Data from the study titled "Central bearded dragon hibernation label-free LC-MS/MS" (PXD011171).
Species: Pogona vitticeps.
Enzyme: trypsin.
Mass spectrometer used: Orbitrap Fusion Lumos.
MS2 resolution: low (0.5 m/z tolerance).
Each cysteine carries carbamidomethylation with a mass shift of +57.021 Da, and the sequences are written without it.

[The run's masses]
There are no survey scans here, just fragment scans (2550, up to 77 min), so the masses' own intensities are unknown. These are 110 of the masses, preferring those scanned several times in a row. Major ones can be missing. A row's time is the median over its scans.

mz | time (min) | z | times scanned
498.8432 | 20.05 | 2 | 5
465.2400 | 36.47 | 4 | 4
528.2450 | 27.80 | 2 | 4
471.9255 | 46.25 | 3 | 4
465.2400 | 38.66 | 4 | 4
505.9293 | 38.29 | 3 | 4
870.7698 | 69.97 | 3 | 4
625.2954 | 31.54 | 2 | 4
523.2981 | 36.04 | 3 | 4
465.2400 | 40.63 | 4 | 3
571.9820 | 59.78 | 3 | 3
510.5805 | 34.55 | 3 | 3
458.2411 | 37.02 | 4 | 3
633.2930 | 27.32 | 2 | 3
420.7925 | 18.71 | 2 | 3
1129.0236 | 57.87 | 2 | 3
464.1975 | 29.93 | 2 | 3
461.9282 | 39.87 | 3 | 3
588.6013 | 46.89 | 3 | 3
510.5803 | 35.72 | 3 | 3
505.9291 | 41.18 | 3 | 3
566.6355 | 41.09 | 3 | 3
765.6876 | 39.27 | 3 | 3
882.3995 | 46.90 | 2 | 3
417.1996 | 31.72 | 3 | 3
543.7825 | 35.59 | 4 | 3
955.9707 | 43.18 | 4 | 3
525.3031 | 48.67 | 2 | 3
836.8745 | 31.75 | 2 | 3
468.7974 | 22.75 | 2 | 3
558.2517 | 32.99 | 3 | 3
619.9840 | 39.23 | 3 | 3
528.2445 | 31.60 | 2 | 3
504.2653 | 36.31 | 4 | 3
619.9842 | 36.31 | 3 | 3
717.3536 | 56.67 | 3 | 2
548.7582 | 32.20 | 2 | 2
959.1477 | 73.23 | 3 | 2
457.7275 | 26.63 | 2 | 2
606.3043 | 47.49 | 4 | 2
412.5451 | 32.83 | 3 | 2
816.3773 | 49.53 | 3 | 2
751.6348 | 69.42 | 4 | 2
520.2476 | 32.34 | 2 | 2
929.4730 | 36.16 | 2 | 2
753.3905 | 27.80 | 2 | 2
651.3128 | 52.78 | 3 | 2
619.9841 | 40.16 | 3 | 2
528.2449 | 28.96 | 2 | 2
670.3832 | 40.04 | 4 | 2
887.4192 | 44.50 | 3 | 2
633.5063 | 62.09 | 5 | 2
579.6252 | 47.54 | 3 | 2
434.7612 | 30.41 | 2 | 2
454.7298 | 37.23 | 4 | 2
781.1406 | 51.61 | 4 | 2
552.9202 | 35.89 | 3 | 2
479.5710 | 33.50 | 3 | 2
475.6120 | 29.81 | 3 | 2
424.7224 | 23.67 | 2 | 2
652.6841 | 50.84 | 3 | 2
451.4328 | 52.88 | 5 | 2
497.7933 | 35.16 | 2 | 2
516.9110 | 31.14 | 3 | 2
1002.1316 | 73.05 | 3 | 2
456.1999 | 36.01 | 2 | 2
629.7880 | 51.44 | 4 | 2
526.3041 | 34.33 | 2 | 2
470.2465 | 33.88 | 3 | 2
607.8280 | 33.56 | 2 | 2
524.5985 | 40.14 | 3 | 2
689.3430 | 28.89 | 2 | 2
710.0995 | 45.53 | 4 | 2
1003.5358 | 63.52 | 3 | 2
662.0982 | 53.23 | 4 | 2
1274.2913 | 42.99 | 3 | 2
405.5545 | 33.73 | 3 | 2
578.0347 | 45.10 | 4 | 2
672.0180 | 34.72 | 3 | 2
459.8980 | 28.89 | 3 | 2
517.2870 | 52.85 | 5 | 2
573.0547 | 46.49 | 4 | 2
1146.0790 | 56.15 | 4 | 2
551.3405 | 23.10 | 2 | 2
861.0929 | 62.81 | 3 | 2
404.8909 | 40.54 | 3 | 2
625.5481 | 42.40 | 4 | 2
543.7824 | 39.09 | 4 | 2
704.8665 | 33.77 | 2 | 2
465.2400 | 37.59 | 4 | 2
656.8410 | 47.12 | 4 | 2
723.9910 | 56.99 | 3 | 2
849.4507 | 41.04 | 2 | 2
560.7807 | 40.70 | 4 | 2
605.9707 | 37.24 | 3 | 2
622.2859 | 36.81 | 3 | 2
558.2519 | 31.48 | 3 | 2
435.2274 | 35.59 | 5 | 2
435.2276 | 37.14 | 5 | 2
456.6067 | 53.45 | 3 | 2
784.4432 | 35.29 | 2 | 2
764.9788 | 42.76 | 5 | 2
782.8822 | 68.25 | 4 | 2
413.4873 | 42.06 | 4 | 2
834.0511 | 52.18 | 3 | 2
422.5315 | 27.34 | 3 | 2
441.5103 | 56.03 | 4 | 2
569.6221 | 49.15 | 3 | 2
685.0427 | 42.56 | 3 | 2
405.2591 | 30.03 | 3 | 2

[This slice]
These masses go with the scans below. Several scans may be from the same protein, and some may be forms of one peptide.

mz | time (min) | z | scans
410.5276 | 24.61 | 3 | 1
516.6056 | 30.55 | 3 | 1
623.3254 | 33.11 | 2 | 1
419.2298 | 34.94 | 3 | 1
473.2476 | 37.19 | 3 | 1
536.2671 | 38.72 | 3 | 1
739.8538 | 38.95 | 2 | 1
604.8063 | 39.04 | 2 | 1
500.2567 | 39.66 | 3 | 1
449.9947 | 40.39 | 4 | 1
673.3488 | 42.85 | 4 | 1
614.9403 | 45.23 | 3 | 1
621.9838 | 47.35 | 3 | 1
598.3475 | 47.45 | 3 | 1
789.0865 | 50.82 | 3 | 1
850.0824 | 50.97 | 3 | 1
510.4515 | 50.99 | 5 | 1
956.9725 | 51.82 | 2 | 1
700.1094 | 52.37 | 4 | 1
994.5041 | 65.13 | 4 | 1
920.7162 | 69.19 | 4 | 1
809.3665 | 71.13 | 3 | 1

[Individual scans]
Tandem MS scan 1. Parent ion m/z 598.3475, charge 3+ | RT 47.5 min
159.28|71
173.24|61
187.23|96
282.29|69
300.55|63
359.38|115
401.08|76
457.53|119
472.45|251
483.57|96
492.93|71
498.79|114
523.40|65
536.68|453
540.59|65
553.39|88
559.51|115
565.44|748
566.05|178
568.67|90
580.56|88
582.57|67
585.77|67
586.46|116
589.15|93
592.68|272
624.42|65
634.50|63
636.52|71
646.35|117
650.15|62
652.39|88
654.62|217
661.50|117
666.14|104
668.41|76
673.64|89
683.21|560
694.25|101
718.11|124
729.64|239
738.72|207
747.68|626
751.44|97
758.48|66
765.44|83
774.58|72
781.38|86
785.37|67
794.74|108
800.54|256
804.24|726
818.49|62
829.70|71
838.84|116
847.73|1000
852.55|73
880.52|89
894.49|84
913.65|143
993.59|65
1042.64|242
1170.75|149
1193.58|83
Call: VSLEGHKEIAEKLLAR - secure
Protein: Ankyrin repeat domain-containing protein 2 (ANKRD2, A0A6J0V636)
Peak labels:
159.28|71 <a2>
173.24|61 <?>
187.23|96 <b2>
282.29|69 <b3-H2O>
300.55|63 <?>
359.38|115 <y3>
401.08|76 <?>
457.53|119 <y8²⁺>
472.45|251 <y4>
483.57|96 <?>
492.93|71 <?>
498.79|114 <y13³⁺>
523.40|65 <?>
536.68|453 <y14³⁺>
540.59|65 <?>
553.39|88 <?>
559.51|115 <?>
565.44|748 <y15³⁺>
566.05|178 <?>
568.67|90 <?>
580.56|88 <?>
582.57|67 <?>
585.77|67 <?>
586.46|116 <?>
589.15|93 <?>
592.68|272 <precursor-H2O³⁺>
624.42|65 <?>
634.50|63 <?>
636.52|71 <?>
646.35|117 <?>
650.15|62 <?>
652.39|88 <b12-H2O²⁺>
654.62|217 <y11²⁺>
661.50|117 <b12²⁺>
666.14|104 <?>
668.41|76 <?>
673.64|89 <?>
683.21|560 <y12²⁺>
694.25|101 <?>
718.11|124 <b13²⁺>
729.64|239 <y6>
738.72|207 <y13-H2O²⁺>
747.68|626 <y13²⁺>
751.44|97 <b7>
758.48|66 <?>
765.44|83 <?>
774.58|72 <b14²⁺>
781.38|86 <?>
785.37|67 <?>
794.74|108 <?>
800.54|256 <y7>
804.24|726 <y14²⁺>
818.49|62 <?>
829.70|71 <?>
838.84|116 <?>
847.73|1000 <y15²⁺>
852.55|73 <?>
880.52|89 <b8>
894.49|84 <?>
913.65|143 <y8>
993.59|65 <b9>
1042.64|242 <y9>
1170.75|149 <y10>
1193.58|83 <b11>

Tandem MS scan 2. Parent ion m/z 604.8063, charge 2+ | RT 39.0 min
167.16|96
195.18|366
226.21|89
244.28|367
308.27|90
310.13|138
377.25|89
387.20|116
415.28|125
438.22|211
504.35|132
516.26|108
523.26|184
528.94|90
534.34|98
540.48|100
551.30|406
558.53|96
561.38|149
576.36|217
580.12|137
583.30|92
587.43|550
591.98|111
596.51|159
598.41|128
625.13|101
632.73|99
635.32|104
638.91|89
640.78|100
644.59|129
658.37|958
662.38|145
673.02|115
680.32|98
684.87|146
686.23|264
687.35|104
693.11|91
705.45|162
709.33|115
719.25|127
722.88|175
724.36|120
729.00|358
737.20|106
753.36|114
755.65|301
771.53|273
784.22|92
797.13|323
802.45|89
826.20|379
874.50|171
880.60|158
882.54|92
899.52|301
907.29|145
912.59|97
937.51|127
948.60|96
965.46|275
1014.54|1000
Call: no peptide assigned

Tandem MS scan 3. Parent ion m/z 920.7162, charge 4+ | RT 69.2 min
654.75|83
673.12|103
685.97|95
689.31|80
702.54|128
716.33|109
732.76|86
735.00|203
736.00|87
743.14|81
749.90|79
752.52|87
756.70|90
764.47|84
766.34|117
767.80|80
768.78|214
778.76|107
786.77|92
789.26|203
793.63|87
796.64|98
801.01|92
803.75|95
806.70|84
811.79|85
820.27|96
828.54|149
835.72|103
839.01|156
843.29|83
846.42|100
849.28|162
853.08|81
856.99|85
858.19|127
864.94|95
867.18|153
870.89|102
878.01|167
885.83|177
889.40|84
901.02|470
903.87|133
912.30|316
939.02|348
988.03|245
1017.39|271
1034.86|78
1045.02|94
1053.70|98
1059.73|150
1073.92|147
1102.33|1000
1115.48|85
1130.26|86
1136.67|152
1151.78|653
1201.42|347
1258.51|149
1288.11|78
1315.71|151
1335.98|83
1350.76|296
Call: SAGKM[Oxidation]GSISGSAGDAKVTSTGCPSKPAGSTSQIKPTVR - uncertain
Protein: Cytoskeleton-associated protein 2 (CKAP2, A0A6J0T9N4), if the peptide is right
Peak labels:
654.75|83 <?>
673.12|103 <?>
685.97|95 <?>
689.31|80 <?>
702.54|128 <?>
716.33|109 <?>
732.76|86 <?>
735.00|203 <?>
736.00|87 <?>
743.14|81 <?>
749.90|79 <?>
752.52|87 <?>
756.70|90 <?>
764.47|84 <?>
766.34|117 <?>
767.80|80 <?>
768.78|214 <?>
778.76|107 <?>
786.77|92 <?>
789.26|203 <?>
793.63|87 <?>
796.64|98 <?>
801.01|92 <?>
803.75|95 <?>
806.70|84 <?>
811.79|85 <?>
820.27|96 <?>
828.54|149 <?>
835.72|103 <?>
839.01|156 <?>
843.29|83 <?>
846.42|100 <?>
849.28|162 <?>
853.08|81 <?>
856.99|85 <?>
858.19|127 <?>
864.94|95 <?>
867.18|153 <?>
870.89|102 <?>
878.01|167 <?>
885.83|177 <?>
889.40|84 <?>
901.02|470 <?>
903.87|133 <?>
912.30|316 <?>
939.02|348 <?>
988.03|245 <?>
1017.39|271 <?>
1034.86|78 <?>
1045.02|94 <?>
1053.70|98 <?>
1059.73|150 <?>
1073.92|147 <?>
1102.33|1000 <?>
1115.48|85 <?>
1130.26|86 <y22²⁺>
1136.67|152 <?>
1151.78|653 <?>
1201.42|347 <?>
1258.51|149 <?>
1288.11|78 <?>
1315.71|151 <y26²⁺>
1335.98|83 <?>
1350.76|296 <?>

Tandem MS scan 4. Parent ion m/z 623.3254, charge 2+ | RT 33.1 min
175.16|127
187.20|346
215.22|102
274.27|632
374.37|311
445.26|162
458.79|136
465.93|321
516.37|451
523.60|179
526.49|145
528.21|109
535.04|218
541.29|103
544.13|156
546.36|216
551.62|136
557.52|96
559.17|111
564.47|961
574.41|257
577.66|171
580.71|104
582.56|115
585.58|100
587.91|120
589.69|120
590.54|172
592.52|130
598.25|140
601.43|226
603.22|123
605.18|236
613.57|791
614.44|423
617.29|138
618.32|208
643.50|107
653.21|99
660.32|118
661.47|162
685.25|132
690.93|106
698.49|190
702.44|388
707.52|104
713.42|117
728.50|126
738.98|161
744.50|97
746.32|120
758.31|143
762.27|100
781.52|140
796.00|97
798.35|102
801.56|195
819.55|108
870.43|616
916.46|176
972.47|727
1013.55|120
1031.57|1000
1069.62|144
Call: TIDDVQKGDVR - secure
Protein: Xin actin-binding repeat-containing protein 1 (XIRP1, A0A6J0URV4)
Peak labels:
175.16|127 <y1>
187.20|346 <a2>
215.22|102 <b2>
274.27|632 <y2>
374.37|311 <?>
445.26|162 <b4>
458.79|136 <y8²⁺>
465.93|321 <?>
516.37|451 <y9²⁺>
523.60|179 <?>
526.49|145 <?>
528.21|109 <?>
535.04|218 <?>
541.29|103 <?>
544.13|156 <?>
546.36|216 <?>
551.62|136 <?>
557.52|96 <?>
559.17|111 <?>
564.47|961 <?>
574.41|257 <y5>
577.66|171 <?>
580.71|104 <?>
582.56|115 <?>
585.58|100 <?>
587.91|120 <?>
589.69|120 <?>
590.54|172 <?>
592.52|130 <?>
598.25|140 <?>
601.43|226 <?>
603.22|123 <?>
605.18|236 <?>
613.57|791 <?>
614.44|423 <?>
617.29|138 <?>
618.32|208 <?>
643.50|107 <?>
653.21|99 <?>
660.32|118 <?>
661.47|162 <?>
685.25|132 <?>
690.93|106 <?>
698.49|190 <?>
702.44|388 <y6>
707.52|104 <?>
713.42|117 <?>
728.50|126 <?>
738.98|161 <?>
744.50|97 <?>
746.32|120 <?>
758.31|143 <?>
762.27|100 <?>
781.52|140 <?>
796.00|97 <?>
798.35|102 <?>
801.56|195 <y7>
819.55|108 <?>
870.43|616 <?>
916.46|176 <y8>
972.47|727 <b9>
1013.55|120 <y9-H2O>
1031.57|1000 <y9>
1069.62|144 <?>

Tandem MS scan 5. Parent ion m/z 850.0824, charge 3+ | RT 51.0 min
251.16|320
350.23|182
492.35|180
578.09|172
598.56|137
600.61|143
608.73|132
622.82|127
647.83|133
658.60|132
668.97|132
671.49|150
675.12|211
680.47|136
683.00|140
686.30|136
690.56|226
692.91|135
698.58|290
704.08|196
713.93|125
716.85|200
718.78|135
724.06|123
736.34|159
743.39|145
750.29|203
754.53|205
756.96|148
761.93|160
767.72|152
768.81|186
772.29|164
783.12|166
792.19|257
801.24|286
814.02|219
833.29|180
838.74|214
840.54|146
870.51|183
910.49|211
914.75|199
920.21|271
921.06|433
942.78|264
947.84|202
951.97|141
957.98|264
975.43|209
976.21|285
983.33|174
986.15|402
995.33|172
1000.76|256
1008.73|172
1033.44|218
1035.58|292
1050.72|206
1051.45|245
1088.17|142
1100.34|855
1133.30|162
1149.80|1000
Call: LHVVEKFLADGGSPDTCDEFRR - probable
Protein: Ankyrin repeat domain-containing protein 2 (ANKRD2, A0A6J0V636)
Peak labels:
251.16|320 <b2>
350.23|182 <b3>
492.35|180 <y7²⁺>
578.09|172 <?>
598.56|137 <?>
600.61|143 <?>
608.73|132 <?>
622.82|127 <?>
647.83|133 <?>
658.60|132 <?>
668.97|132 <?>
671.49|150 <?>
675.12|211 <?>
680.47|136 <?>
683.00|140 <?>
686.30|136 <?>
690.56|226 <?>
692.91|135 <?>
698.58|290 <?>
704.08|196 <?>
713.93|125 <?>
716.85|200 <?>
718.78|135 <?>
724.06|123 <?>
736.34|159 <?>
743.39|145 <?>
750.29|203 <?>
754.53|205 <?>
756.96|148 <?>
761.93|160 <?>
767.72|152 <?>
768.81|186 <?>
772.29|164 <?>
783.12|166 <?>
792.19|257 <y14²⁺ or b21³⁺>
801.24|286 <?>
814.02|219 <?>
833.29|180 <?>
838.74|214 <?>
840.54|146 <?>
870.51|183 <?>
910.49|211 <?>
914.75|199 <?>
920.21|271 <?>
921.06|433 <?>
942.78|264 <?>
947.84|202 <?>
951.97|141 <?>
957.98|264 <?>
975.43|209 <?>
976.21|285 <?>
983.33|174 <y7>
986.15|402 <y17²⁺>
995.33|172 <?>
1000.76|256 <?>
1008.73|172 <?>
1033.44|218 <?>
1035.58|292 <?>
1050.72|206 <y18²⁺>
1051.45|245 <?>
1088.17|142 <?>
1100.34|855 <y19²⁺>
1133.30|162 <?>
1149.80|1000 <y20²⁺>

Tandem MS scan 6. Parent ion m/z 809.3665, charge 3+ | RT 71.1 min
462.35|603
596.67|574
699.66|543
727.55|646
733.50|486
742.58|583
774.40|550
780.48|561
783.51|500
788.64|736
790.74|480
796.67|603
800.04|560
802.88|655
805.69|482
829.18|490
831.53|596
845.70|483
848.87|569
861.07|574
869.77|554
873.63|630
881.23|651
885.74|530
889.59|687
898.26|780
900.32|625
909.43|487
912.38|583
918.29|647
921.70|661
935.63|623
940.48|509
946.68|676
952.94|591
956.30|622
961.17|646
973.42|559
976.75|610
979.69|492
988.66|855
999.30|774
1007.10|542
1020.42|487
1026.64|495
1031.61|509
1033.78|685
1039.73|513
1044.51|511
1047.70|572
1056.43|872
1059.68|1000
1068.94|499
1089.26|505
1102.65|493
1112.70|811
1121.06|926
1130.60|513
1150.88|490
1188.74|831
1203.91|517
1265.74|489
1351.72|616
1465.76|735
Call: GQEDSNGCINYEAFVRHIMSV - secure
Protein: Calglandulin (MYL1, A0A6J0SRC1)
Peak labels:
462.35|603 <?>
596.67|574 <?>
699.66|543 <?>
727.55|646 <?>
733.50|486 <y12²⁺>
742.58|583 <y6>
774.40|550 <?>
780.48|561 <?>
783.51|500 <?>
788.64|736 <?>
790.74|480 <?>
796.67|603 <?>
800.04|560 <?>
802.88|655 <?>
805.69|482 <?>
829.18|490 <?>
831.53|596 <?>
845.70|483 <?>
848.87|569 <?>
861.07|574 <?>
869.77|554 <?>
873.63|630 <?>
881.23|651 <?>
885.74|530 <?>
889.59|687 <?>
898.26|780 <?>
900.32|625 <?>
909.43|487 <?>
912.38|583 <?>
918.29|647 <?>
921.70|661 <?>
935.63|623 <?>
940.48|509 <?>
946.68|676 <?>
952.94|591 <?>
956.30|622 <?>
961.17|646 <?>
973.42|559 <?>
976.75|610 <?>
979.69|492 <?>
988.66|855 <y8>
999.30|774 <y17²⁺>
1007.10|542 <?>
1020.42|487 <?>
1026.64|495 <?>
1031.61|509 <?>
1033.78|685 <?>
1039.73|513 <?>
1044.51|511 <?>
1047.70|572 <?>
1056.43|872 <y18²⁺>
1059.68|1000 <y9>
1068.94|499 <?>
1089.26|505 <?>
1102.65|493 <?>
1112.70|811 <?>
1121.06|926 <y19²⁺>
1130.60|513 <?>
1150.88|490 <?>
1188.74|831 <y10>
1203.91|517 <?>
1265.74|489 <?>
1351.72|616 <y11>
1465.76|735 <y12>

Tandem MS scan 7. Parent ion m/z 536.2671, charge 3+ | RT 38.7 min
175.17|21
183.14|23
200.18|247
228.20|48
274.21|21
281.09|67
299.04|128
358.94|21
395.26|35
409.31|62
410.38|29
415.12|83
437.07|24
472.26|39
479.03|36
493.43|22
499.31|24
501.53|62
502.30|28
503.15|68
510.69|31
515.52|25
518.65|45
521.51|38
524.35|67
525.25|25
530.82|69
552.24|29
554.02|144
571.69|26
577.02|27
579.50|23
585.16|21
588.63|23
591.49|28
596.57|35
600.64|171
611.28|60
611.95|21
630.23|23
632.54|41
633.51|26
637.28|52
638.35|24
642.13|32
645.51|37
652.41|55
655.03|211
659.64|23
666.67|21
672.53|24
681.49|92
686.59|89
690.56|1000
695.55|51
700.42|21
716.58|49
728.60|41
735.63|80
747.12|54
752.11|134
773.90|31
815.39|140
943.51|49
Call: NIASDYKYKEGYR - secure
Protein: Nebulin isoform X1 (NEB, A0ABM5F1Q5)
Peak labels:
175.17|21 <y1>
183.14|23 <?>
200.18|247 <a2>
228.20|48 <b2>
274.21|21 <?>
281.09|67 <?>
299.04|128 <b3>
358.94|21 <?>
395.26|35 <y3>
409.31|62 <?>
410.38|29 <?>
415.12|83 <?>
437.07|24 <?>
472.26|39 <?>
479.03|36 <?>
493.43|22 <?>
499.31|24 <?>
501.53|62 <?>
502.30|28 <?>
503.15|68 <?>
510.69|31 <?>
515.52|25 <?>
518.65|45 <?>
521.51|38 <?>
524.35|67 <y4>
525.25|25 <y4 iso1>
530.82|69 <?>
552.24|29 <?>
554.02|144 <y8²⁺>
571.69|26 <?>
577.02|27 <?>
579.50|23 <?>
585.16|21 <?>
588.63|23 <?>
591.49|28 <?>
596.57|35 <?>
600.64|171 <?>
611.28|60 <?>
611.95|21 <?>
630.23|23 <?>
632.54|41 <?>
633.51|26 <?>
637.28|52 <?>
638.35|24 <?>
642.13|32 <?>
645.51|37 <?>
652.41|55 <y5>
655.03|211 <y10²⁺>
659.64|23 <?>
666.67|21 <?>
672.53|24 <?>
681.49|92 <y11-H2O²⁺>
686.59|89 <?>
690.56|1000 <y11²⁺>
695.55|51 <?>
700.42|21 <?>
716.58|49 <?>
728.60|41 <?>
735.63|80 <?>
747.12|54 <?>
752.11|134 <?>
773.90|31 <?>
815.39|140 <y6>
943.51|49 <y7>

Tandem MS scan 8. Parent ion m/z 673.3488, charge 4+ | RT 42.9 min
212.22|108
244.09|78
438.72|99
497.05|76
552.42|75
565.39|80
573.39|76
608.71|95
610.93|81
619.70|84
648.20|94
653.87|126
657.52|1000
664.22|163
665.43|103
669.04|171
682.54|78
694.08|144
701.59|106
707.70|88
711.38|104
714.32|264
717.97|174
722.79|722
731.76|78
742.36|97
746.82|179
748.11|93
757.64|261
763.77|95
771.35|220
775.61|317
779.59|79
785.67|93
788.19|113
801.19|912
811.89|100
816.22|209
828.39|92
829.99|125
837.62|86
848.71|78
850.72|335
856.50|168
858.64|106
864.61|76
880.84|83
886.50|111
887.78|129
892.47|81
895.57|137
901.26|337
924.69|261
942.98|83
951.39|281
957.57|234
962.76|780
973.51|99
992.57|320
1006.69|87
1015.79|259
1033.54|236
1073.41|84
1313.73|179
Call: SSSVATQQTTVSSIPSHPSIAGKTYR - secure
Protein: Nebulin isoform X1 (NEB, A0ABM5F1Q5)
Peak labels:
212.22|108 <?>
244.09|78 <b3-H2O>
438.72|99 <?>
497.05|76 <y9²⁺>
552.42|75 <?>
565.39|80 <y10²⁺>
573.39|76 <?>
608.71|95 <?>
610.93|81 <?>
619.70|84 <?>
648.20|94 <?>
653.87|126 <?>
657.52|1000 <y12²⁺>
664.22|163 <?>
665.43|103 <?>
669.04|171 <precursor-H2O⁴⁺>
682.54|78 <?>
694.08|144 <?>
701.59|106 <?>
707.70|88 <?>
711.38|104 <?>
714.32|264 <y13²⁺ or y20-H2O³⁺>
717.97|174 <?>
722.79|722 <?>
731.76|78 <?>
742.36|97 <?>
746.82|179 <?>
748.11|93 <?>
757.64|261 <y14²⁺>
763.77|95 <?>
771.35|220 <b8-H2O>
775.61|317 <?>
779.59|79 <?>
785.67|93 <?>
788.19|113 <?>
801.19|912 <y15²⁺>
811.89|100 <?>
816.22|209 <?>
828.39|92 <?>
829.99|125 <?>
837.62|86 <?>
848.71|78 <?>
850.72|335 <y16²⁺>
856.50|168 <?>
858.64|106 <?>
864.61|76 <?>
880.84|83 <?>
886.50|111 <?>
887.78|129 <?>
892.47|81 <?>
895.57|137 <y8>
901.26|337 <y17²⁺>
924.69|261 <?>
942.98|83 <?>
951.39|281 <y18²⁺>
957.57|234 <?>
962.76|780 <?>
973.51|99 <b10-H2O>
992.57|320 <y9>
1006.69|87 <y19-H2O²⁺>
1015.79|259 <y19²⁺>
1033.54|236 <?>
1073.41|84 <?>
1313.73|179 <y12>

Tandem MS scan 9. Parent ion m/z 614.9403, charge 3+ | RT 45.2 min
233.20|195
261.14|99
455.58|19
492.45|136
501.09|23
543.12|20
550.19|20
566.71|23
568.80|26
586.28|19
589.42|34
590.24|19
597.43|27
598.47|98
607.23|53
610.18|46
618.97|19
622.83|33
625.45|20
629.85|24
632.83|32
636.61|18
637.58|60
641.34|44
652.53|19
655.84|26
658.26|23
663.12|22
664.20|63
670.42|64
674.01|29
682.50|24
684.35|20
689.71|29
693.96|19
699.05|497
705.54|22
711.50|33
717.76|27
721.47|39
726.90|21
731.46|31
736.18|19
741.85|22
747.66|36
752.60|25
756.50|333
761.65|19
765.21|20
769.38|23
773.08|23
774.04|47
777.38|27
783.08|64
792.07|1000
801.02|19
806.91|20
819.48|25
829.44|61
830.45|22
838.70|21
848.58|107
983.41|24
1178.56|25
Call: FLADGGSPDTCDEFRR - secure
Protein: Ankyrin repeat domain-containing protein 2 (ANKRD2, A0A6J0V636)
Peak labels:
233.20|195 <a2>
261.14|99 <b2>
455.58|19 <?>
492.45|136 <y7²⁺>
501.09|23 <?>
543.12|20 <?>
550.19|20 <?>
566.71|23 <?>
568.80|26 <?>
586.28|19 <?>
589.42|34 <?>
590.24|19 <?>
597.43|27 <?>
598.47|98 <y9²⁺>
607.23|53 <y4>
610.18|46 <?>
618.97|19 <?>
622.83|33 <?>
625.45|20 <?>
629.85|24 <?>
632.83|32 <?>
636.61|18 <?>
637.58|60 <?>
641.34|44 <?>
652.53|19 <?>
655.84|26 <?>
658.26|23 <?>
663.12|22 <?>
664.20|63 <?>
670.42|64 <y11²⁺>
674.01|29 <?>
682.50|24 <?>
684.35|20 <?>
689.71|29 <?>
693.96|19 <?>
699.05|497 <y12²⁺>
705.54|22 <?>
711.50|33 <?>
717.76|27 <?>
721.47|39 <?>
726.90|21 <?>
731.46|31 <?>
736.18|19 <?>
741.85|22 <?>
747.66|36 <?>
752.60|25 <?>
756.50|333 <y13²⁺>
761.65|19 <?>
765.21|20 <?>
769.38|23 <?>
773.08|23 <?>
774.04|47 <?>
777.38|27 <?>
783.08|64 <?>
792.07|1000 <y14²⁺>
801.02|19 <?>
806.91|20 <?>
819.48|25 <?>
829.44|61 <?>
830.45|22 <?>
838.70|21 <?>
848.58|107 <y15²⁺>
983.41|24 <y7>
1178.56|25 <?>

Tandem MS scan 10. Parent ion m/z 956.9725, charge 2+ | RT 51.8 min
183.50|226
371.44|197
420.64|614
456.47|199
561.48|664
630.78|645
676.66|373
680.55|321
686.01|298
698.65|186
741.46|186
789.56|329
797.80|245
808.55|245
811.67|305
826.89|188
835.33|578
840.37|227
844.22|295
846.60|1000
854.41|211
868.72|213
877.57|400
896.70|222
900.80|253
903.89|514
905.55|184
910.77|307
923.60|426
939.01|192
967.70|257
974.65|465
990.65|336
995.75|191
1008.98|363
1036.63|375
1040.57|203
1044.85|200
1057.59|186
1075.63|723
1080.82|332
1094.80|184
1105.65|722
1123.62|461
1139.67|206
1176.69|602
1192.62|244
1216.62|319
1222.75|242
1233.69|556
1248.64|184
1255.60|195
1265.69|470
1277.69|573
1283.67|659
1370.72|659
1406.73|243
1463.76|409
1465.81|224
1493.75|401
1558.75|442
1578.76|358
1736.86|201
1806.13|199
Call: LIQGMHQDLSCPICLK - secure
Protein: Tripartite motif-containing protein 72 (TRIM72, A0A6J0UQD9)
Peak labels:
183.50|226 <?>
371.44|197 <?>
420.64|614 <?>
456.47|199 <?>
561.48|664 <?>
630.78|645 <?>
676.66|373 <?>
680.55|321 <b6>
686.01|298 <y11²⁺>
698.65|186 <?>
741.46|186 <?>
789.56|329 <?>
797.80|245 <?>
808.55|245 <b7>
811.67|305 <?>
826.89|188 <?>
835.33|578 <?>
840.37|227 <?>
844.22|295 <y14²⁺>
846.60|1000 <?>
854.41|211 <?>
868.72|213 <?>
877.57|400 <y7>
896.70|222 <?>
900.80|253 <y15²⁺>
903.89|514 <?>
905.55|184 <b8-H2O>
910.77|307 <?>
923.60|426 <b8>
939.01|192 <?>
967.70|257 <?>
974.65|465 <?>
990.65|336 <y8>
995.75|191 <?>
1008.98|363 <?>
1036.63|375 <b9>
1040.57|203 <?>
1044.85|200 <?>
1057.59|186 <?>
1075.63|723 <?>
1080.82|332 <?>
1094.80|184 <?>
1105.65|722 <y9>
1123.62|461 <b10>
1139.67|206 <?>
1176.69|602 <?>
1192.62|244 <?>
1216.62|319 <?>
1222.75|242 <?>
1233.69|556 <y10>
1248.64|184 <?>
1255.60|195 <?>
1265.69|470 <b11-H2O>
1277.69|573 <?>
1283.67|659 <b11>
1370.72|659 <y11>
1406.73|243 <?>
1463.76|409 <?>
1465.81|224 <a13>
1493.75|401 <b13>
1558.75|442 <y13>
1578.76|358 <?>
1736.86|201 <?>
1806.13|199 <?>

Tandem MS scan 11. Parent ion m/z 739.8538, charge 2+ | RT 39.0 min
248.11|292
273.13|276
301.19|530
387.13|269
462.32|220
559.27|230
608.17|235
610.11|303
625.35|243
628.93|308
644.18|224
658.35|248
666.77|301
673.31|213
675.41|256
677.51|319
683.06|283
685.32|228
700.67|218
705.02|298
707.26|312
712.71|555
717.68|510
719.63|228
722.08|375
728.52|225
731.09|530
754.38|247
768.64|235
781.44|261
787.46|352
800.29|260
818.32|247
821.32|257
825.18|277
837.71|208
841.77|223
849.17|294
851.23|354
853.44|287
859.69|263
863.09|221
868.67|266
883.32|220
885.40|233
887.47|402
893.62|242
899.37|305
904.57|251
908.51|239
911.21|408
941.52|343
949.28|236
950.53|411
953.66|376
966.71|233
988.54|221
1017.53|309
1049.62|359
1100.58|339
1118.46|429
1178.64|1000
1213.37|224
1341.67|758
Call: HYEVEETETITK - secure
Protein: Caldesmon isoform X1 (CALD1, A0A6J0V6C4)
Peak labels:
248.11|292 <y2>
273.13|276 <a2>
301.19|530 <b2>
387.13|269 <?>
462.32|220 <y4>
559.27|230 <?>
608.17|235 <?>
610.11|303 <?>
625.35|243 <?>
628.93|308 <?>
644.18|224 <?>
658.35|248 <b5>
666.77|301 <?>
673.31|213 <?>
675.41|256 <y6-NH3>
677.51|319 <?>
683.06|283 <?>
685.32|228 <?>
700.67|218 <?>
705.02|298 <?>
707.26|312 <?>
712.71|555 <?>
717.68|510 <?>
719.63|228 <?>
722.08|375 <?>
728.52|225 <?>
731.09|530 <precursor-H2O²⁺>
754.38|247 <?>
768.64|235 <?>
781.44|261 <?>
787.46|352 <b6>
800.29|260 <?>
818.32|247 <?>
821.32|257 <?>
825.18|277 <?>
837.71|208 <?>
841.77|223 <?>
849.17|294 <?>
851.23|354 <?>
853.44|287 <?>
859.69|263 <?>
863.09|221 <?>
868.67|266 <?>
883.32|220 <?>
885.40|233 <?>
887.47|402 <?>
893.62|242 <?>
899.37|305 <?>
904.57|251 <?>
908.51|239 <?>
911.21|408 <?>
941.52|343 <?>
949.28|236 <?>
950.53|411 <y8>
953.66|376 <?>
966.71|233 <?>
988.54|221 <?>
1017.53|309 <b8>
1049.62|359 <y9>
1100.58|339 <?>
1118.46|429 <b9>
1178.64|1000 <y10>
1213.37|224 <?>
1341.67|758 <y11>

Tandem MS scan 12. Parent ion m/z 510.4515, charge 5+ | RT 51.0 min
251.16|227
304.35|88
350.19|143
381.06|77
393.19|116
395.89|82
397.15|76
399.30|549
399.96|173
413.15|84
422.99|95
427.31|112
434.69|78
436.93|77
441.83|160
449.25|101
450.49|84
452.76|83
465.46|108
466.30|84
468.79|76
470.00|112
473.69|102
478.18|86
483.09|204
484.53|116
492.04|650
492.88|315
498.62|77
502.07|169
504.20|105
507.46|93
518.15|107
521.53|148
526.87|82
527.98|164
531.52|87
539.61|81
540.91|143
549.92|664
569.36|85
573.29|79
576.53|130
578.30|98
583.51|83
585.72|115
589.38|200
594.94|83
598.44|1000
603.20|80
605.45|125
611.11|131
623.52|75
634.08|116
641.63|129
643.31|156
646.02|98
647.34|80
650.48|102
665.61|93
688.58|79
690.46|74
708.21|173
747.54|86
Call: LHVVEKFLADGGSPDTCDEFRR - secure
Protein: Ankyrin repeat domain-containing protein 2 (ANKRD2, A0A6J0V636)
Peak labels:
251.16|227 <b2>
304.35|88 <?>
350.19|143 <b3>
381.06|77 <?>
393.19|116 <?>
395.89|82 <?>
397.15|76 <?>
399.30|549 <?>
399.96|173 <?>
413.15|84 <?>
422.99|95 <?>
427.31|112 <?>
434.69|78 <?>
436.93|77 <?>
441.83|160 <?>
449.25|101 <b4>
450.49|84 <?>
452.76|83 <?>
465.46|108 <?>
466.30|84 <?>
468.79|76 <?>
470.00|112 <?>
473.69|102 <?>
478.18|86 <y3>
483.09|204 <?>
484.53|116 <?>
492.04|650 <?>
492.88|315 <?>
498.62|77 <?>
502.07|169 <?>
504.20|105 <?>
507.46|93 <?>
518.15|107 <?>
521.53|148 <?>
526.87|82 <?>
527.98|164 <?>
531.52|87 <?>
539.61|81 <?>
540.91|143 <?>
549.92|664 <y8²⁺>
569.36|85 <?>
573.29|79 <?>
576.53|130 <?>
578.30|98 <b5>
583.51|83 <?>
585.72|115 <?>
589.38|200 <?>
594.94|83 <?>
598.44|1000 <y9²⁺>
603.20|80 <?>
605.45|125 <b11²⁺>
611.11|131 <?>
623.52|75 <?>
634.08|116 <b12²⁺>
641.63|129 <?>
643.31|156 <?>
646.02|98 <?>
647.34|80 <?>
650.48|102 <?>
665.61|93 <?>
688.58|79 <?>
690.46|74 <?>
708.21|173 <?>
747.54|86 <?>

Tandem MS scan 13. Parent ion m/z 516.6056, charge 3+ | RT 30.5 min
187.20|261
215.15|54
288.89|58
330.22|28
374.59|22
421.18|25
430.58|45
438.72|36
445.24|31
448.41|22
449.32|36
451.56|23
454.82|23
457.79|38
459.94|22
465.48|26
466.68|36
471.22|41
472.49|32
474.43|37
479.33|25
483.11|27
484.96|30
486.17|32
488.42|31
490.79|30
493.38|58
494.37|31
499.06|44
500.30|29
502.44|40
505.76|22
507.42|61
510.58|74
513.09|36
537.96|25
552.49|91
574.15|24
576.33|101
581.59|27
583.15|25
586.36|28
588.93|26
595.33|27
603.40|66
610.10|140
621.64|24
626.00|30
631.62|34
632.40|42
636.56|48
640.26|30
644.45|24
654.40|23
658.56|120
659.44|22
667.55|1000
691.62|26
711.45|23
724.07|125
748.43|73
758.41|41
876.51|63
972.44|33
Relative to scan 4, the neutral mass is about 302.16 Da heavier. The peaks in common include that scan's b2, b4 and b9. Shifted by that mass, divided by the ion's charge: scan 4's y2 to 576.33 (y5 here), y5 to 876.51 (y8 here), y8²⁺ to 610.10 (y11²⁺ here), y9²⁺ to 667.55 (y12²⁺ here).
Call: TIDDVQKGDVRSSK - secure
Protein: Xin actin-binding repeat-containing protein 1 (XIRP1, A0A6J0URV4)
Peak labels:
187.20|261 <a2>
215.15|54 <b2>
288.89|58 <?>
330.22|28 <b3>
374.59|22 <?>
421.18|25 <?>
430.58|45 <?>
438.72|36 <?>
445.24|31 <b4>
448.41|22 <?>
449.32|36 <?>
451.56|23 <?>
454.82|23 <?>
457.79|38 <?>
459.94|22 <?>
465.48|26 <?>
466.68|36 <?>
471.22|41 <?>
472.49|32 <?>
474.43|37 <?>
479.33|25 <?>
483.11|27 <?>
484.96|30 <?>
486.17|32 <?>
488.42|31 <?>
490.79|30 <?>
493.38|58 <?>
494.37|31 <?>
499.06|44 <?>
500.30|29 <?>
502.44|40 <?>
505.76|22 <?>
507.42|61 <?>
510.58|74 <?>
513.09|36 <?>
537.96|25 <?>
552.49|91 <y10²⁺>
574.15|24 <?>
576.33|101 <y5>
581.59|27 <?>
583.15|25 <?>
586.36|28 <?>
588.93|26 <?>
595.33|27 <?>
603.40|66 <?>
610.10|140 <y11²⁺>
621.64|24 <?>
626.00|30 <?>
631.62|34 <?>
632.40|42 <?>
636.56|48 <?>
640.26|30 <?>
644.45|24 <?>
654.40|23 <?>
658.56|120 <?>
659.44|22 <?>
667.55|1000 <y12²⁺>
691.62|26 <?>
711.45|23 <?>
724.07|125 <y13²⁺>
748.43|73 <y7>
758.41|41 <?>
876.51|63 <y8>
972.44|33 <b9>

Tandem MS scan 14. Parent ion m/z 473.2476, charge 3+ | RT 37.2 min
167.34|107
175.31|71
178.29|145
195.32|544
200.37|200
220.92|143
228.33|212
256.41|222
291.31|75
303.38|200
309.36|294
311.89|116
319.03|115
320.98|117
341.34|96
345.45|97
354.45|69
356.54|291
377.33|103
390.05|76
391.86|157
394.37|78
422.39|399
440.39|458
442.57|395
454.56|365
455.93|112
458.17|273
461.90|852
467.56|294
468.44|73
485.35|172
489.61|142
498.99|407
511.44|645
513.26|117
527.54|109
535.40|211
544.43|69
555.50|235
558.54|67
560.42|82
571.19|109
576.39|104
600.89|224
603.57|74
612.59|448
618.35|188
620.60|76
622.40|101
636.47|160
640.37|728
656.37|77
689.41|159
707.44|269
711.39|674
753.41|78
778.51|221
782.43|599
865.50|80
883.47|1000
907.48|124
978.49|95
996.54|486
Call: GHNIITAAEAHQR - secure
Protein: Tripartite motif-containing protein 72 (TRIM72, A0A6J0UQD9)
Peak labels:
167.34|107 <?>
175.31|71 <y1>
178.29|145 <?>
195.32|544 <b2>
200.37|200 <?>
220.92|143 <y3²⁺>
228.33|212 <?>
256.41|222 <y4²⁺>
291.31|75 <b3-H2O>
303.38|200 <y2>
309.36|294 <b3>
311.89|116 <?>
319.03|115 <b6²⁺>
320.98|117 <y5²⁺>
341.34|96 <?>
345.45|97 <b7-H2O²⁺>
354.45|69 <b7²⁺>
356.54|291 <y6²⁺>
377.33|103 <?>
390.05|76 <b8²⁺>
391.86|157 <y7²⁺>
394.37|78 <a4>
422.39|399 <b4>
440.39|458 <y3>
442.57|395 <y8²⁺>
454.56|365 <b9²⁺ or y12³⁺>
455.93|112 <?>
458.17|273 <?>
461.90|852 <?>
467.56|294 <precursor-H2O³⁺>
468.44|73 <?>
485.35|172 <?>
489.61|142 <?>
498.99|407 <y9²⁺>
511.44|645 <y4>
513.26|117 <?>
527.54|109 <?>
535.40|211 <b5>
544.43|69 <?>
555.50|235 <y10²⁺>
558.54|67 <b11²⁺>
560.42|82 <?>
571.19|109 <?>
576.39|104 <?>
600.89|224 <?>
603.57|74 <y11-H2O²⁺>
612.59|448 <y11²⁺>
618.35|188 <?>
620.60|76 <?>
622.40|101 <b12²⁺ or y5-H2O>
636.47|160 <b6>
640.37|728 <y5>
656.37|77 <?>
689.41|159 <b7-H2O>
707.44|269 <b7>
711.39|674 <y6>
753.41|78 <?>
778.51|221 <b8>
782.43|599 <y7>
865.50|80 <?>
883.47|1000 <y8>
907.48|124 <b9>
978.49|95 <b10>
996.54|486 <y9>

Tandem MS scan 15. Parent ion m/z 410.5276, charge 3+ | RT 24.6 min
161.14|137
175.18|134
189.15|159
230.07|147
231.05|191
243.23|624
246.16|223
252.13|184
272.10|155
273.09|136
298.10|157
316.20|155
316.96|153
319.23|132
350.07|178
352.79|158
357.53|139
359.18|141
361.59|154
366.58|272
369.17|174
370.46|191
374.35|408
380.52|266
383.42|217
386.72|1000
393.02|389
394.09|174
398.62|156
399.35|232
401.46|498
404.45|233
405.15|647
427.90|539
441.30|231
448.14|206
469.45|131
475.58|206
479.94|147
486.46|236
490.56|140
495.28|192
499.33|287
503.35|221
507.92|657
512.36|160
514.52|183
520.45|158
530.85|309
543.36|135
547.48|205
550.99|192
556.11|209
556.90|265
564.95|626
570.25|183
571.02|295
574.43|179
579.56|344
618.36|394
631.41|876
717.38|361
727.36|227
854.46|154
Call: TNCHVDEKAR - secure
Protein: Nebulin isoform X1 (NEB, A0ABM5F1Q5)
Peak labels:
161.14|137 <?>
175.18|134 <y1>
189.15|159 <?>
230.07|147 <?>
231.05|191 <?>
243.23|624 <?>
246.16|223 <y2>
252.13|184 <?>
272.10|155 <?>
273.09|136 <?>
298.10|157 <?>
316.20|155 <?>
316.96|153 <?>
319.23|132 <?>
350.07|178 <?>
352.79|158 <?>
357.53|139 <?>
359.18|141 <b3-NH3 or y6²⁺>
361.59|154 <?>
366.58|272 <?>
369.17|174 <?>
370.46|191 <?>
374.35|408 <y3>
380.52|266 <?>
383.42|217 <?>
386.72|1000 <?>
393.02|389 <?>
394.09|174 <?>
398.62|156 <?>
399.35|232 <?>
401.46|498 <?>
404.45|233 <?>
405.15|647 <?>
427.90|539 <y7²⁺>
441.30|231 <?>
448.14|206 <?>
469.45|131 <?>
475.58|206 <?>
479.94|147 <?>
486.46|236 <?>
490.56|140 <?>
495.28|192 <?>
499.33|287 <?>
503.35|221 <y4>
507.92|657 <y8²⁺>
512.36|160 <?>
514.52|183 <?>
520.45|158 <?>
530.85|309 <?>
543.36|135 <?>
547.48|205 <?>
550.99|192 <?>
556.11|209 <?>
556.90|265 <?>
564.95|626 <y9²⁺>
570.25|183 <?>
571.02|295 <?>
574.43|179 <?>
579.56|344 <?>
618.36|394 <y5>
631.41|876 <?>
717.38|361 <y6>
727.36|227 <b6>
854.46|154 <y7>

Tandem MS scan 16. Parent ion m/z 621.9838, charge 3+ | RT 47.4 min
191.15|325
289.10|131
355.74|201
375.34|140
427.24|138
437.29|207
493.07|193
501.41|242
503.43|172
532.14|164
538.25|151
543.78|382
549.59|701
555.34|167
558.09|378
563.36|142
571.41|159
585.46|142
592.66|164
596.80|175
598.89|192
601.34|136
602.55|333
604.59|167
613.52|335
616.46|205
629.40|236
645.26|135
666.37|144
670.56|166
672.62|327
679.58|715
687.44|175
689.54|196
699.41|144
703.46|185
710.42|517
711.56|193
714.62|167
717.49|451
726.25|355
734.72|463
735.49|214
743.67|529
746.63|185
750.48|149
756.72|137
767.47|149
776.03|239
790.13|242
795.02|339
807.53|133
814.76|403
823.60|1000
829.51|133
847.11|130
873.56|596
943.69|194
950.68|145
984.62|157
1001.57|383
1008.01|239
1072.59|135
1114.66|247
Call: AFCQNELQGVDVKTVR - secure
Protein: Xin actin-binding repeat-containing protein 1 (XIRP1, A0A6J0URV4)
Peak labels:
191.15|325 <a2>
289.10|131 <?>
355.74|201 <?>
375.34|140 <y3>
427.24|138 <?>
437.29|207 <y8²⁺>
493.07|193 <?>
501.41|242 <y9²⁺>
503.43|172 <y4>
532.14|164 <?>
538.25|151 <?>
543.78|382 <?>
549.59|701 <y14³⁺>
555.34|167 <?>
558.09|378 <y10²⁺>
563.36|142 <?>
571.41|159 <?>
585.46|142 <y5-NH3>
592.66|164 <?>
596.80|175 <?>
598.89|192 <?>
601.34|136 <?>
602.55|333 <y5>
604.59|167 <?>
613.52|335 <?>
616.46|205 <?>
629.40|236 <?>
645.26|135 <?>
666.37|144 <?>
670.56|166 <y12-H2O²⁺>
672.62|327 <b12-H2O²⁺>
679.58|715 <y12²⁺>
687.44|175 <?>
689.54|196 <?>
699.41|144 <y6-H2O>
703.46|185 <?>
710.42|517 <?>
711.56|193 <?>
714.62|167 <?>
717.49|451 <y6>
726.25|355 <?>
734.72|463 <?>
735.49|214 <?>
743.67|529 <y13²⁺>
746.63|185 <?>
750.48|149 <b6>
756.72|137 <?>
767.47|149 <?>
776.03|239 <?>
790.13|242 <?>
795.02|339 <?>
807.53|133 <?>
814.76|403 <?>
823.60|1000 <y14²⁺>
829.51|133 <?>
847.11|130 <?>
873.56|596 <y8>
943.69|194 <?>
950.68|145 <?>
984.62|157 <y9-NH3>
1001.57|383 <y9>
1008.01|239 <?>
1072.59|135 <?>
1114.66|247 <y10>

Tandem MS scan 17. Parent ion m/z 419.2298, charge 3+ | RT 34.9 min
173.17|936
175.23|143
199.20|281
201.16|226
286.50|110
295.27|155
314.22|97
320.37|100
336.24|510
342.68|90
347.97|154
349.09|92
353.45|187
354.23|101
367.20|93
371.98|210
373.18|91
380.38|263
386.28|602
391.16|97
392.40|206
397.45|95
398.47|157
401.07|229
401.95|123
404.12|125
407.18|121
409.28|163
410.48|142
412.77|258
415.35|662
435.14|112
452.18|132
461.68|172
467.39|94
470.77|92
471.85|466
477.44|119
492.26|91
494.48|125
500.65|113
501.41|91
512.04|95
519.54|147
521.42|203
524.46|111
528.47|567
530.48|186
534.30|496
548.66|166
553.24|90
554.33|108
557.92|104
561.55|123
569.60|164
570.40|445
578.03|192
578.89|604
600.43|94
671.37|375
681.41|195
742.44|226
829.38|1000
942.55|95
Call: TVLISAHGNSTR - secure
Protein: Phosphoglycerate mutase (BPGM, A0A6J0V8V7)
Peak labels:
173.17|936 <a2>
175.23|143 <y1>
199.20|281 <?>
201.16|226 <b2>
286.50|110 <?>
295.27|155 <?>
314.22|97 <b3>
320.37|100 <?>
336.24|510 <y6²⁺>
342.68|90 <?>
347.97|154 <?>
349.09|92 <?>
353.45|187 <?>
354.23|101 <?>
367.20|93 <?>
371.98|210 <y7²⁺>
373.18|91 <?>
380.38|263 <?>
386.28|602 <?>
391.16|97 <?>
392.40|206 <?>
397.45|95 <?>
398.47|157 <?>
401.07|229 <?>
401.95|123 <?>
404.12|125 <?>
407.18|121 <?>
409.28|163 <b4-H2O>
410.48|142 <?>
412.77|258 <?>
415.35|662 <y8²⁺>
435.14|112 <?>
452.18|132 <?>
461.68|172 <?>
467.39|94 <?>
470.77|92 <?>
471.85|466 <y9²⁺>
477.44|119 <?>
492.26|91 <?>
494.48|125 <?>
500.65|113 <?>
501.41|91 <?>
512.04|95 <?>
519.54|147 <?>
521.42|203 <?>
524.46|111 <?>
528.47|567 <y10²⁺>
530.48|186 <?>
534.30|496 <y5>
548.66|166 <?>
553.24|90 <?>
554.33|108 <?>
557.92|104 <?>
561.55|123 <?>
569.60|164 <?>
570.40|445 <?>
578.03|192 <y11²⁺>
578.89|604 <?>
600.43|94 <?>
671.37|375 <y6>
681.41|195 <?>
742.44|226 <y7>
829.38|1000 <y8>
942.55|95 <y9>

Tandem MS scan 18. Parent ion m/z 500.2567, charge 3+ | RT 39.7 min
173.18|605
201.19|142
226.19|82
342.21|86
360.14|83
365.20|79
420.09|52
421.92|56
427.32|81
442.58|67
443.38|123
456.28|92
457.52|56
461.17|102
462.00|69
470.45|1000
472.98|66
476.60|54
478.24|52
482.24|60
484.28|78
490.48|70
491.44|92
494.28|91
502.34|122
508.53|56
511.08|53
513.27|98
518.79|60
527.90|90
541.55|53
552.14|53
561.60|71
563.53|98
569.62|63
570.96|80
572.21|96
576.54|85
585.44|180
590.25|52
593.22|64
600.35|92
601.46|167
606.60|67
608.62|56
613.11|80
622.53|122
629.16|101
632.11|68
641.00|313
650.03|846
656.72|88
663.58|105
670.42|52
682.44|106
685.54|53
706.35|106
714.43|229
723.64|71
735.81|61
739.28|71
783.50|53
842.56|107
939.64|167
Call: SIEDDPKLVHSMK - secure
Protein: Nebulin isoform X1 (NEB, A0ABM5F1Q5)
Peak labels:
173.18|605 <a2>
201.19|142 <b2>
226.19|82 <?>
342.21|86 <?>
360.14|83 <?>
365.20|79 <y3>
420.09|52 <?>
421.92|56 <y7²⁺>
427.32|81 <b4-H2O>
442.58|67 <?>
443.38|123 <?>
456.28|92 <?>
457.52|56 <?>
461.17|102 <?>
462.00|69 <?>
470.45|1000 <y8²⁺>
472.98|66 <?>
476.60|54 <?>
478.24|52 <?>
482.24|60 <?>
484.28|78 <y4-H2O>
490.48|70 <?>
491.44|92 <?>
494.28|91 <precursor-H2O³⁺>
502.34|122 <y4>
508.53|56 <?>
511.08|53 <?>
513.27|98 <?>
518.79|60 <?>
527.90|90 <y9²⁺>
541.55|53 <?>
552.14|53 <?>
561.60|71 <?>
563.53|98 <?>
569.62|63 <?>
570.96|80 <?>
572.21|96 <?>
576.54|85 <y10-H2O²⁺>
585.44|180 <y10²⁺>
590.25|52 <?>
593.22|64 <?>
600.35|92 <?>
601.46|167 <y5>
606.60|67 <?>
608.62|56 <?>
613.11|80 <?>
622.53|122 <?>
629.16|101 <?>
632.11|68 <?>
641.00|313 <y11-H2O²⁺>
650.03|846 <y11²⁺>
656.72|88 <?>
663.58|105 <?>
670.42|52 <?>
682.44|106 <?>
685.54|53 <?>
706.35|106 <y12²⁺>
714.43|229 <y6>
723.64|71 <?>
735.81|61 <?>
739.28|71 <?>
783.50|53 <?>
842.56|107 <y7>
939.64|167 <y8>

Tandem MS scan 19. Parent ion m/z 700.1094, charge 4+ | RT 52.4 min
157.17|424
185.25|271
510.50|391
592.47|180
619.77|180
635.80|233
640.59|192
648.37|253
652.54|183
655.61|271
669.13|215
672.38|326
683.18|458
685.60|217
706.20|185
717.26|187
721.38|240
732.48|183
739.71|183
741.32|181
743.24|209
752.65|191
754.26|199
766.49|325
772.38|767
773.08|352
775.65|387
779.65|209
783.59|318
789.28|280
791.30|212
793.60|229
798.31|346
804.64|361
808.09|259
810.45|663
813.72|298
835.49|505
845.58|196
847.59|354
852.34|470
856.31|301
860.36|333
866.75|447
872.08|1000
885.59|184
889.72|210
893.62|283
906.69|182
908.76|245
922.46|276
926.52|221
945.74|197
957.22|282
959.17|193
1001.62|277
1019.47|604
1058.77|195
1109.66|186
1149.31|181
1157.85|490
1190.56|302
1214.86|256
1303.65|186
Call: ALGQNPTNSEIKKILGNPSNEEMNAK - secure
Protein: Calglandulin (MYL1, A0A6J0SRC1)
Peak labels:
157.17|424 <a2>
185.25|271 <b2>
510.50|391 <y9²⁺>
592.47|180 <y5>
619.77|180 <?>
635.80|233 <?>
640.59|192 <?>
648.37|253 <?>
652.54|183 <y12²⁺>
655.61|271 <?>
669.13|215 <?>
672.38|326 <?>
683.18|458 <?>
685.60|217 <?>
706.20|185 <y19³⁺>
717.26|187 <?>
721.38|240 <y6>
732.48|183 <?>
739.71|183 <?>
741.32|181 <?>
743.24|209 <?>
752.65|191 <?>
754.26|199 <?>
766.49|325 <?>
772.38|767 <y21³⁺>
773.08|352 <y14²⁺>
775.65|387 <?>
779.65|209 <?>
783.59|318 <?>
789.28|280 <?>
791.30|212 <?>
793.60|229 <?>
798.31|346 <?>
804.64|361 <b15²⁺>
808.09|259 <?>
810.45|663 <y22³⁺>
813.72|298 <?>
835.49|505 <y7>
845.58|196 <?>
847.59|354 <?>
852.34|470 <?>
856.31|301 <?>
860.36|333 <?>
866.75|447 <?>
872.08|1000 <y24³⁺>
885.59|184 <?>
889.72|210 <?>
893.62|283 <y16²⁺>
906.69|182 <?>
908.76|245 <?>
922.46|276 <y8>
926.52|221 <?>
945.74|197 <?>
957.22|282 <?>
959.17|193 <?>
1001.62|277 <y18²⁺>
1019.47|604 <y9>
1058.77|195 <y19²⁺>
1109.66|186 <?>
1149.31|181 <?>
1157.85|490 <y21²⁺>
1190.56|302 <y11>
1214.86|256 <y22²⁺>
1303.65|186 <y12>

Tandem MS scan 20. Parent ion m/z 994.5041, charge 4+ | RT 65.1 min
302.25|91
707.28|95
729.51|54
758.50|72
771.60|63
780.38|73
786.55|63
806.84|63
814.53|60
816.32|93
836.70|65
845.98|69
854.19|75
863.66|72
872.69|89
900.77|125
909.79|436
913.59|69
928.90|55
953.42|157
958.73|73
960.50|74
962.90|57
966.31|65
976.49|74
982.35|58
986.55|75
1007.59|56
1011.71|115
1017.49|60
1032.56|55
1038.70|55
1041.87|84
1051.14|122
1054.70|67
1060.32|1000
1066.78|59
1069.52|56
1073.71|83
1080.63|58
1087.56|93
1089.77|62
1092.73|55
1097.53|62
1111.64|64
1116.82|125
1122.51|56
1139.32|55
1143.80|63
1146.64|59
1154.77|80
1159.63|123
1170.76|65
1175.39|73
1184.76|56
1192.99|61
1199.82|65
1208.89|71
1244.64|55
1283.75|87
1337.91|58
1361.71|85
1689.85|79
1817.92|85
Call: ATKSPDEGAETPVYLALLPPGANGPHGQFVSDKTVQPW - secure
Protein: carbonyl reductase (NADPH) (LOC110076821, A0A6J0T904)
Peak labels:
302.25|91 <y2>
707.28|95 <y20³⁺>
729.51|54 <b7>
758.50|72 <y6>
771.60|63 <?>
780.38|73 <b15²⁺>
786.55|63 <b8>
806.84|63 <?>
814.53|60 <?>
816.32|93 <b16²⁺>
836.70|65 <?>
845.98|69 <?>
854.19|75 <?>
863.66|72 <?>
872.69|89 <b17²⁺>
900.77|125 <?>
909.79|436 <?>
913.59|69 <?>
928.90|55 <?>
953.42|157 <?>
958.73|73 <?>
960.50|74 <y8>
962.90|57 <?>
966.31|65 <?>
976.49|74 <?>
982.35|58 <?>
986.55|75 <b10>
1007.59|56 <?>
1011.71|115 <y19²⁺>
1017.49|60 <?>
1032.56|55 <?>
1038.70|55 <?>
1041.87|84 <?>
1051.14|122 <y20-H2O²⁺>
1054.70|67 <b21²⁺>
1060.32|1000 <y20²⁺>
1066.78|59 <?>
1069.52|56 <b11-H2O>
1073.71|83 <?>
1080.63|58 <?>
1087.56|93 <b11>
1089.77|62 <?>
1092.73|55 <?>
1097.53|62 <?>
1111.64|64 <?>
1116.82|125 <y21²⁺>
1122.51|56 <?>
1139.32|55 <?>
1143.80|63 <?>
1146.64|59 <?>
1154.77|80 <?>
1159.63|123 <?>
1170.76|65 <?>
1175.39|73 <?>
1184.76|56 <b12>
1192.99|61 <?>
1199.82|65 <y23-H2O²⁺>
1208.89|71 <y23²⁺>
1244.64|55 <?>
1283.75|87 <b13 or b26-H2O²⁺>
1337.91|58 <y25-H2O²⁺>
1361.71|85 <?>
1689.85|79 <?>
1817.92|85 <?>

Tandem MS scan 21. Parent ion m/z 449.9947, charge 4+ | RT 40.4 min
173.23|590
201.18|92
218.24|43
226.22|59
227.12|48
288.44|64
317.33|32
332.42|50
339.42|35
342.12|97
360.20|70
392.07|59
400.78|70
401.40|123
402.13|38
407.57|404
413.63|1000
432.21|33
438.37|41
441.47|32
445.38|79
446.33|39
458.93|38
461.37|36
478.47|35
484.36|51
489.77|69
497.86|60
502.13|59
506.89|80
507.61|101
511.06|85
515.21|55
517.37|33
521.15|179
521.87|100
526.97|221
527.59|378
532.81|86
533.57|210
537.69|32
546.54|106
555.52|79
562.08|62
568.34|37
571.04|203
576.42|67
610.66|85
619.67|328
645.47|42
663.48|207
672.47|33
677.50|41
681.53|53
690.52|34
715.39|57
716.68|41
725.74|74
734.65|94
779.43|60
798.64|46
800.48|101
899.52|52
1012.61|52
Against scan 18, this peptide measures about 298.20 Da heavier. Shared peaks include scan 18's b2. Moved by the same mass, divided by the ion's charge: scan 18's y3 to 663.48 (y6 here), y4 to 800.48 (y7 here), y5 to 899.52 (y8 here), y6 to 1012.61 (y9 here), y8²⁺ to 619.67 (y11²⁺ here).
Call: SIEDDPKLVHSMKVAK - secure
Protein: Nebulin isoform X1 (NEB, A0ABM5F1Q5)
Peak labels:
173.23|590 <a2>
201.18|92 <b2>
218.24|43 <y2>
226.22|59 <?>
227.12|48 <?>
288.44|64 <?>
317.33|32 <y3>
332.42|50 <?>
339.42|35 <?>
342.12|97 <?>
360.20|70 <?>
392.07|59 <?>
400.78|70 <y7²⁺>
401.40|123 <?>
402.13|38 <?>
407.57|404 <?>
413.63|1000 <y11³⁺>
432.21|33 <?>
438.37|41 <?>
441.47|32 <?>
445.38|79 <?>
446.33|39 <?>
458.93|38 <?>
461.37|36 <?>
478.47|35 <?>
484.36|51 <?>
489.77|69 <?>
497.86|60 <?>
502.13|59 <?>
506.89|80 <y9²⁺>
507.61|101 <?>
511.06|85 <?>
515.21|55 <?>
517.37|33 <?>
521.15|179 <?>
521.87|100 <?>
526.97|221 <?>
527.59|378 <b14³⁺>
532.81|86 <?>
533.57|210 <?>
537.69|32 <?>
546.54|106 <?>
555.52|79 <?>
562.08|62 <?>
568.34|37 <?>
571.04|203 <y10²⁺ or y15³⁺>
576.42|67 <y5>
610.66|85 <?>
619.67|328 <y11²⁺>
645.47|42 <y6-H2O>
663.48|207 <y6>
672.47|33 <?>
677.50|41 <?>
681.53|53 <?>
690.52|34 <?>
715.39|57 <?>
716.68|41 <?>
725.74|74 <?>
734.65|94 <y13²⁺>
779.43|60 <?>
798.64|46 <?>
800.48|101 <y7>
899.52|52 <y8>
1012.61|52 <y9>

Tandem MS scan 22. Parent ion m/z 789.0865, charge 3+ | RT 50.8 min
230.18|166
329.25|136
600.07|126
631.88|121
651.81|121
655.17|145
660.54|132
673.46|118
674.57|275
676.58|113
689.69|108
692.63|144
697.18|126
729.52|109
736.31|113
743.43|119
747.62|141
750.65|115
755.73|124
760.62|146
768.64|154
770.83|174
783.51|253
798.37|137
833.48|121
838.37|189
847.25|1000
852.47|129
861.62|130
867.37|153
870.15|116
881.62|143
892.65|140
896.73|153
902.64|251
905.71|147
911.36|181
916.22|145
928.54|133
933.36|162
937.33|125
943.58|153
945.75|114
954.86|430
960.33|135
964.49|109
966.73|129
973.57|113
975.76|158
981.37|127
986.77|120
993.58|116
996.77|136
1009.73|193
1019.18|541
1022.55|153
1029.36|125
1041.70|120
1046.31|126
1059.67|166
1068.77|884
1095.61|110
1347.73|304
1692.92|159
Call: TKVESQPFTPVADRVDYITAK - probable
Protein: Nebulin isoform X1 (NEB, A0ABM5F1Q5)
Peak labels:
230.18|166 <b2>
329.25|136 <b3>
600.07|126 <?>
631.88|121 <?>
651.81|121 <?>
655.17|145 <?>
660.54|132 <?>
673.46|118 <b6>
674.57|275 <y12²⁺>
676.58|113 <?>
689.69|108 <?>
692.63|144 <?>
697.18|126 <?>
729.52|109 <?>
736.31|113 <?>
743.43|119 <?>
747.62|141 <?>
750.65|115 <?>
755.73|124 <y20³⁺>
760.62|146 <?>
768.64|154 <?>
770.83|174 <?>
783.51|253 <?>
798.37|137 <y14²⁺>
833.48|121 <?>
838.37|189 <?>
847.25|1000 <y15²⁺>
852.47|129 <?>
861.62|130 <?>
867.37|153 <?>
870.15|116 <?>
881.62|143 <?>
892.65|140 <?>
896.73|153 <?>
902.64|251 <?>
905.71|147 <?>
911.36|181 <y16²⁺>
916.22|145 <?>
928.54|133 <?>
933.36|162 <?>
937.33|125 <?>
943.58|153 <?>
945.75|114 <y17-H2O²⁺>
954.86|430 <y17²⁺>
960.33|135 <?>
964.49|109 <?>
966.73|129 <?>
973.57|113 <?>
975.76|158 <?>
981.37|127 <?>
986.77|120 <?>
993.58|116 <?>
996.77|136 <?>
1009.73|193 <?>
1019.18|541 <y18²⁺>
1022.55|153 <?>
1029.36|125 <?>
1041.70|120 <?>
1046.31|126 <?>
1059.67|166 <y19-H2O²⁺>
1068.77|884 <y19²⁺>
1095.61|110 <?>
1347.73|304 <y12>
1692.92|159 <y15>

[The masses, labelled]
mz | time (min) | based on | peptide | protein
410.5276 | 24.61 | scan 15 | TNCHVDEKAR | NEB
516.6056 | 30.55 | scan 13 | TIDDVQKGDVRSSK | XIRP1
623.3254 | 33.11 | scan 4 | TIDDVQKGDVR | XIRP1
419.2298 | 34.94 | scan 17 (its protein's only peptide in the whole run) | TVLISAHGNSTR | BPGM (rests on one peptide)
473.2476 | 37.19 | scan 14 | GHNIITAAEAHQR | TRIM72
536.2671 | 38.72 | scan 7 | NIASDYKYKEGYR | NEB
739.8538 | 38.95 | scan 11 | HYEVEETETITK | CALD1
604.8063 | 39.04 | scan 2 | unassigned | -
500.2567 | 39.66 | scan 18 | SIEDDPKLVHSMK | NEB
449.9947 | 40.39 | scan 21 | SIEDDPKLVHSMKVAK | NEB
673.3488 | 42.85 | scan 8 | SSSVATQQTTVSSIPSHPSIAGKTYR | NEB
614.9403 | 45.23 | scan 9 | FLADGGSPDTCDEFRR | ANKRD2
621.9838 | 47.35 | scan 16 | AFCQNELQGVDVKTVR | XIRP1
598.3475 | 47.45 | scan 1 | VSLEGHKEIAEKLLAR | ANKRD2
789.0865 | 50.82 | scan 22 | TKVESQPFTPVADRVDYITAK | NEB
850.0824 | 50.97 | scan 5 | LHVVEKFLADGGSPDTCDEFRR | ANKRD2
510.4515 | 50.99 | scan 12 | LHVVEKFLADGGSPDTCDEFRR | ANKRD2
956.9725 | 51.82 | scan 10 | LIQGMHQDLSCPICLK | TRIM72
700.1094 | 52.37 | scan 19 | ALGQNPTNSEIKKILGNPSNEEMNAK | MYL1
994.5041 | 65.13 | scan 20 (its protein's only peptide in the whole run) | ATKSPDEGAETPVYLALLPPGANGPHGQFVSDKTVQPW | carbonyl reductase (NADPH) (A0A6J0T904) (rests on one peptide)
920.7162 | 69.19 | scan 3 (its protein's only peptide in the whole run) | SAGKM[Oxidation]GSISGSAGDAKVTSTGCPSKPAGSTSQIKPTVR (only a guess) | CKAP2, if the peptide is right (rests on one peptide)
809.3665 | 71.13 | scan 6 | GQEDSNGCINYEAFVRHIMSV | MYL1

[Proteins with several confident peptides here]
- Scans 1, 5, 9 and 12: 3 peptides of Ankyrin repeat domain-containing protein 2 (ANKRD2, A0A6J0V636). These scans cover residues 129-150 and 156-171 of its 311 residues.
- Scans 4, 13 and 16: 3 peptides of Xin actin-binding repeat-containing protein 1 (XIRP1, A0A6J0URV4). These scans cover residues 695-710 and 956-969 of its 2543 residues.
- Scans 6 and 19: 2 peptides of Calglandulin (MYL1, A0A6J0SRC1). These scans cover residues 76-101 and 169-189 of its 189 residues.
- Scans 7, 8, 15, 18, 21 and 22: 6 peptides of Nebulin isoform X1 (NEB, A0ABM5F1Q5). These scans cover residues 144-153, 3049-3064, 3269-3281, 4631-4651 and 7204-7229 of its 7282 residues.
- Scans 10 and 14: 2 peptides of Tripartite motif-containing protein 72 (TRIM72, A0A6J0UQD9). These scans cover residues 8-23 and 119-131 of its 478 residues.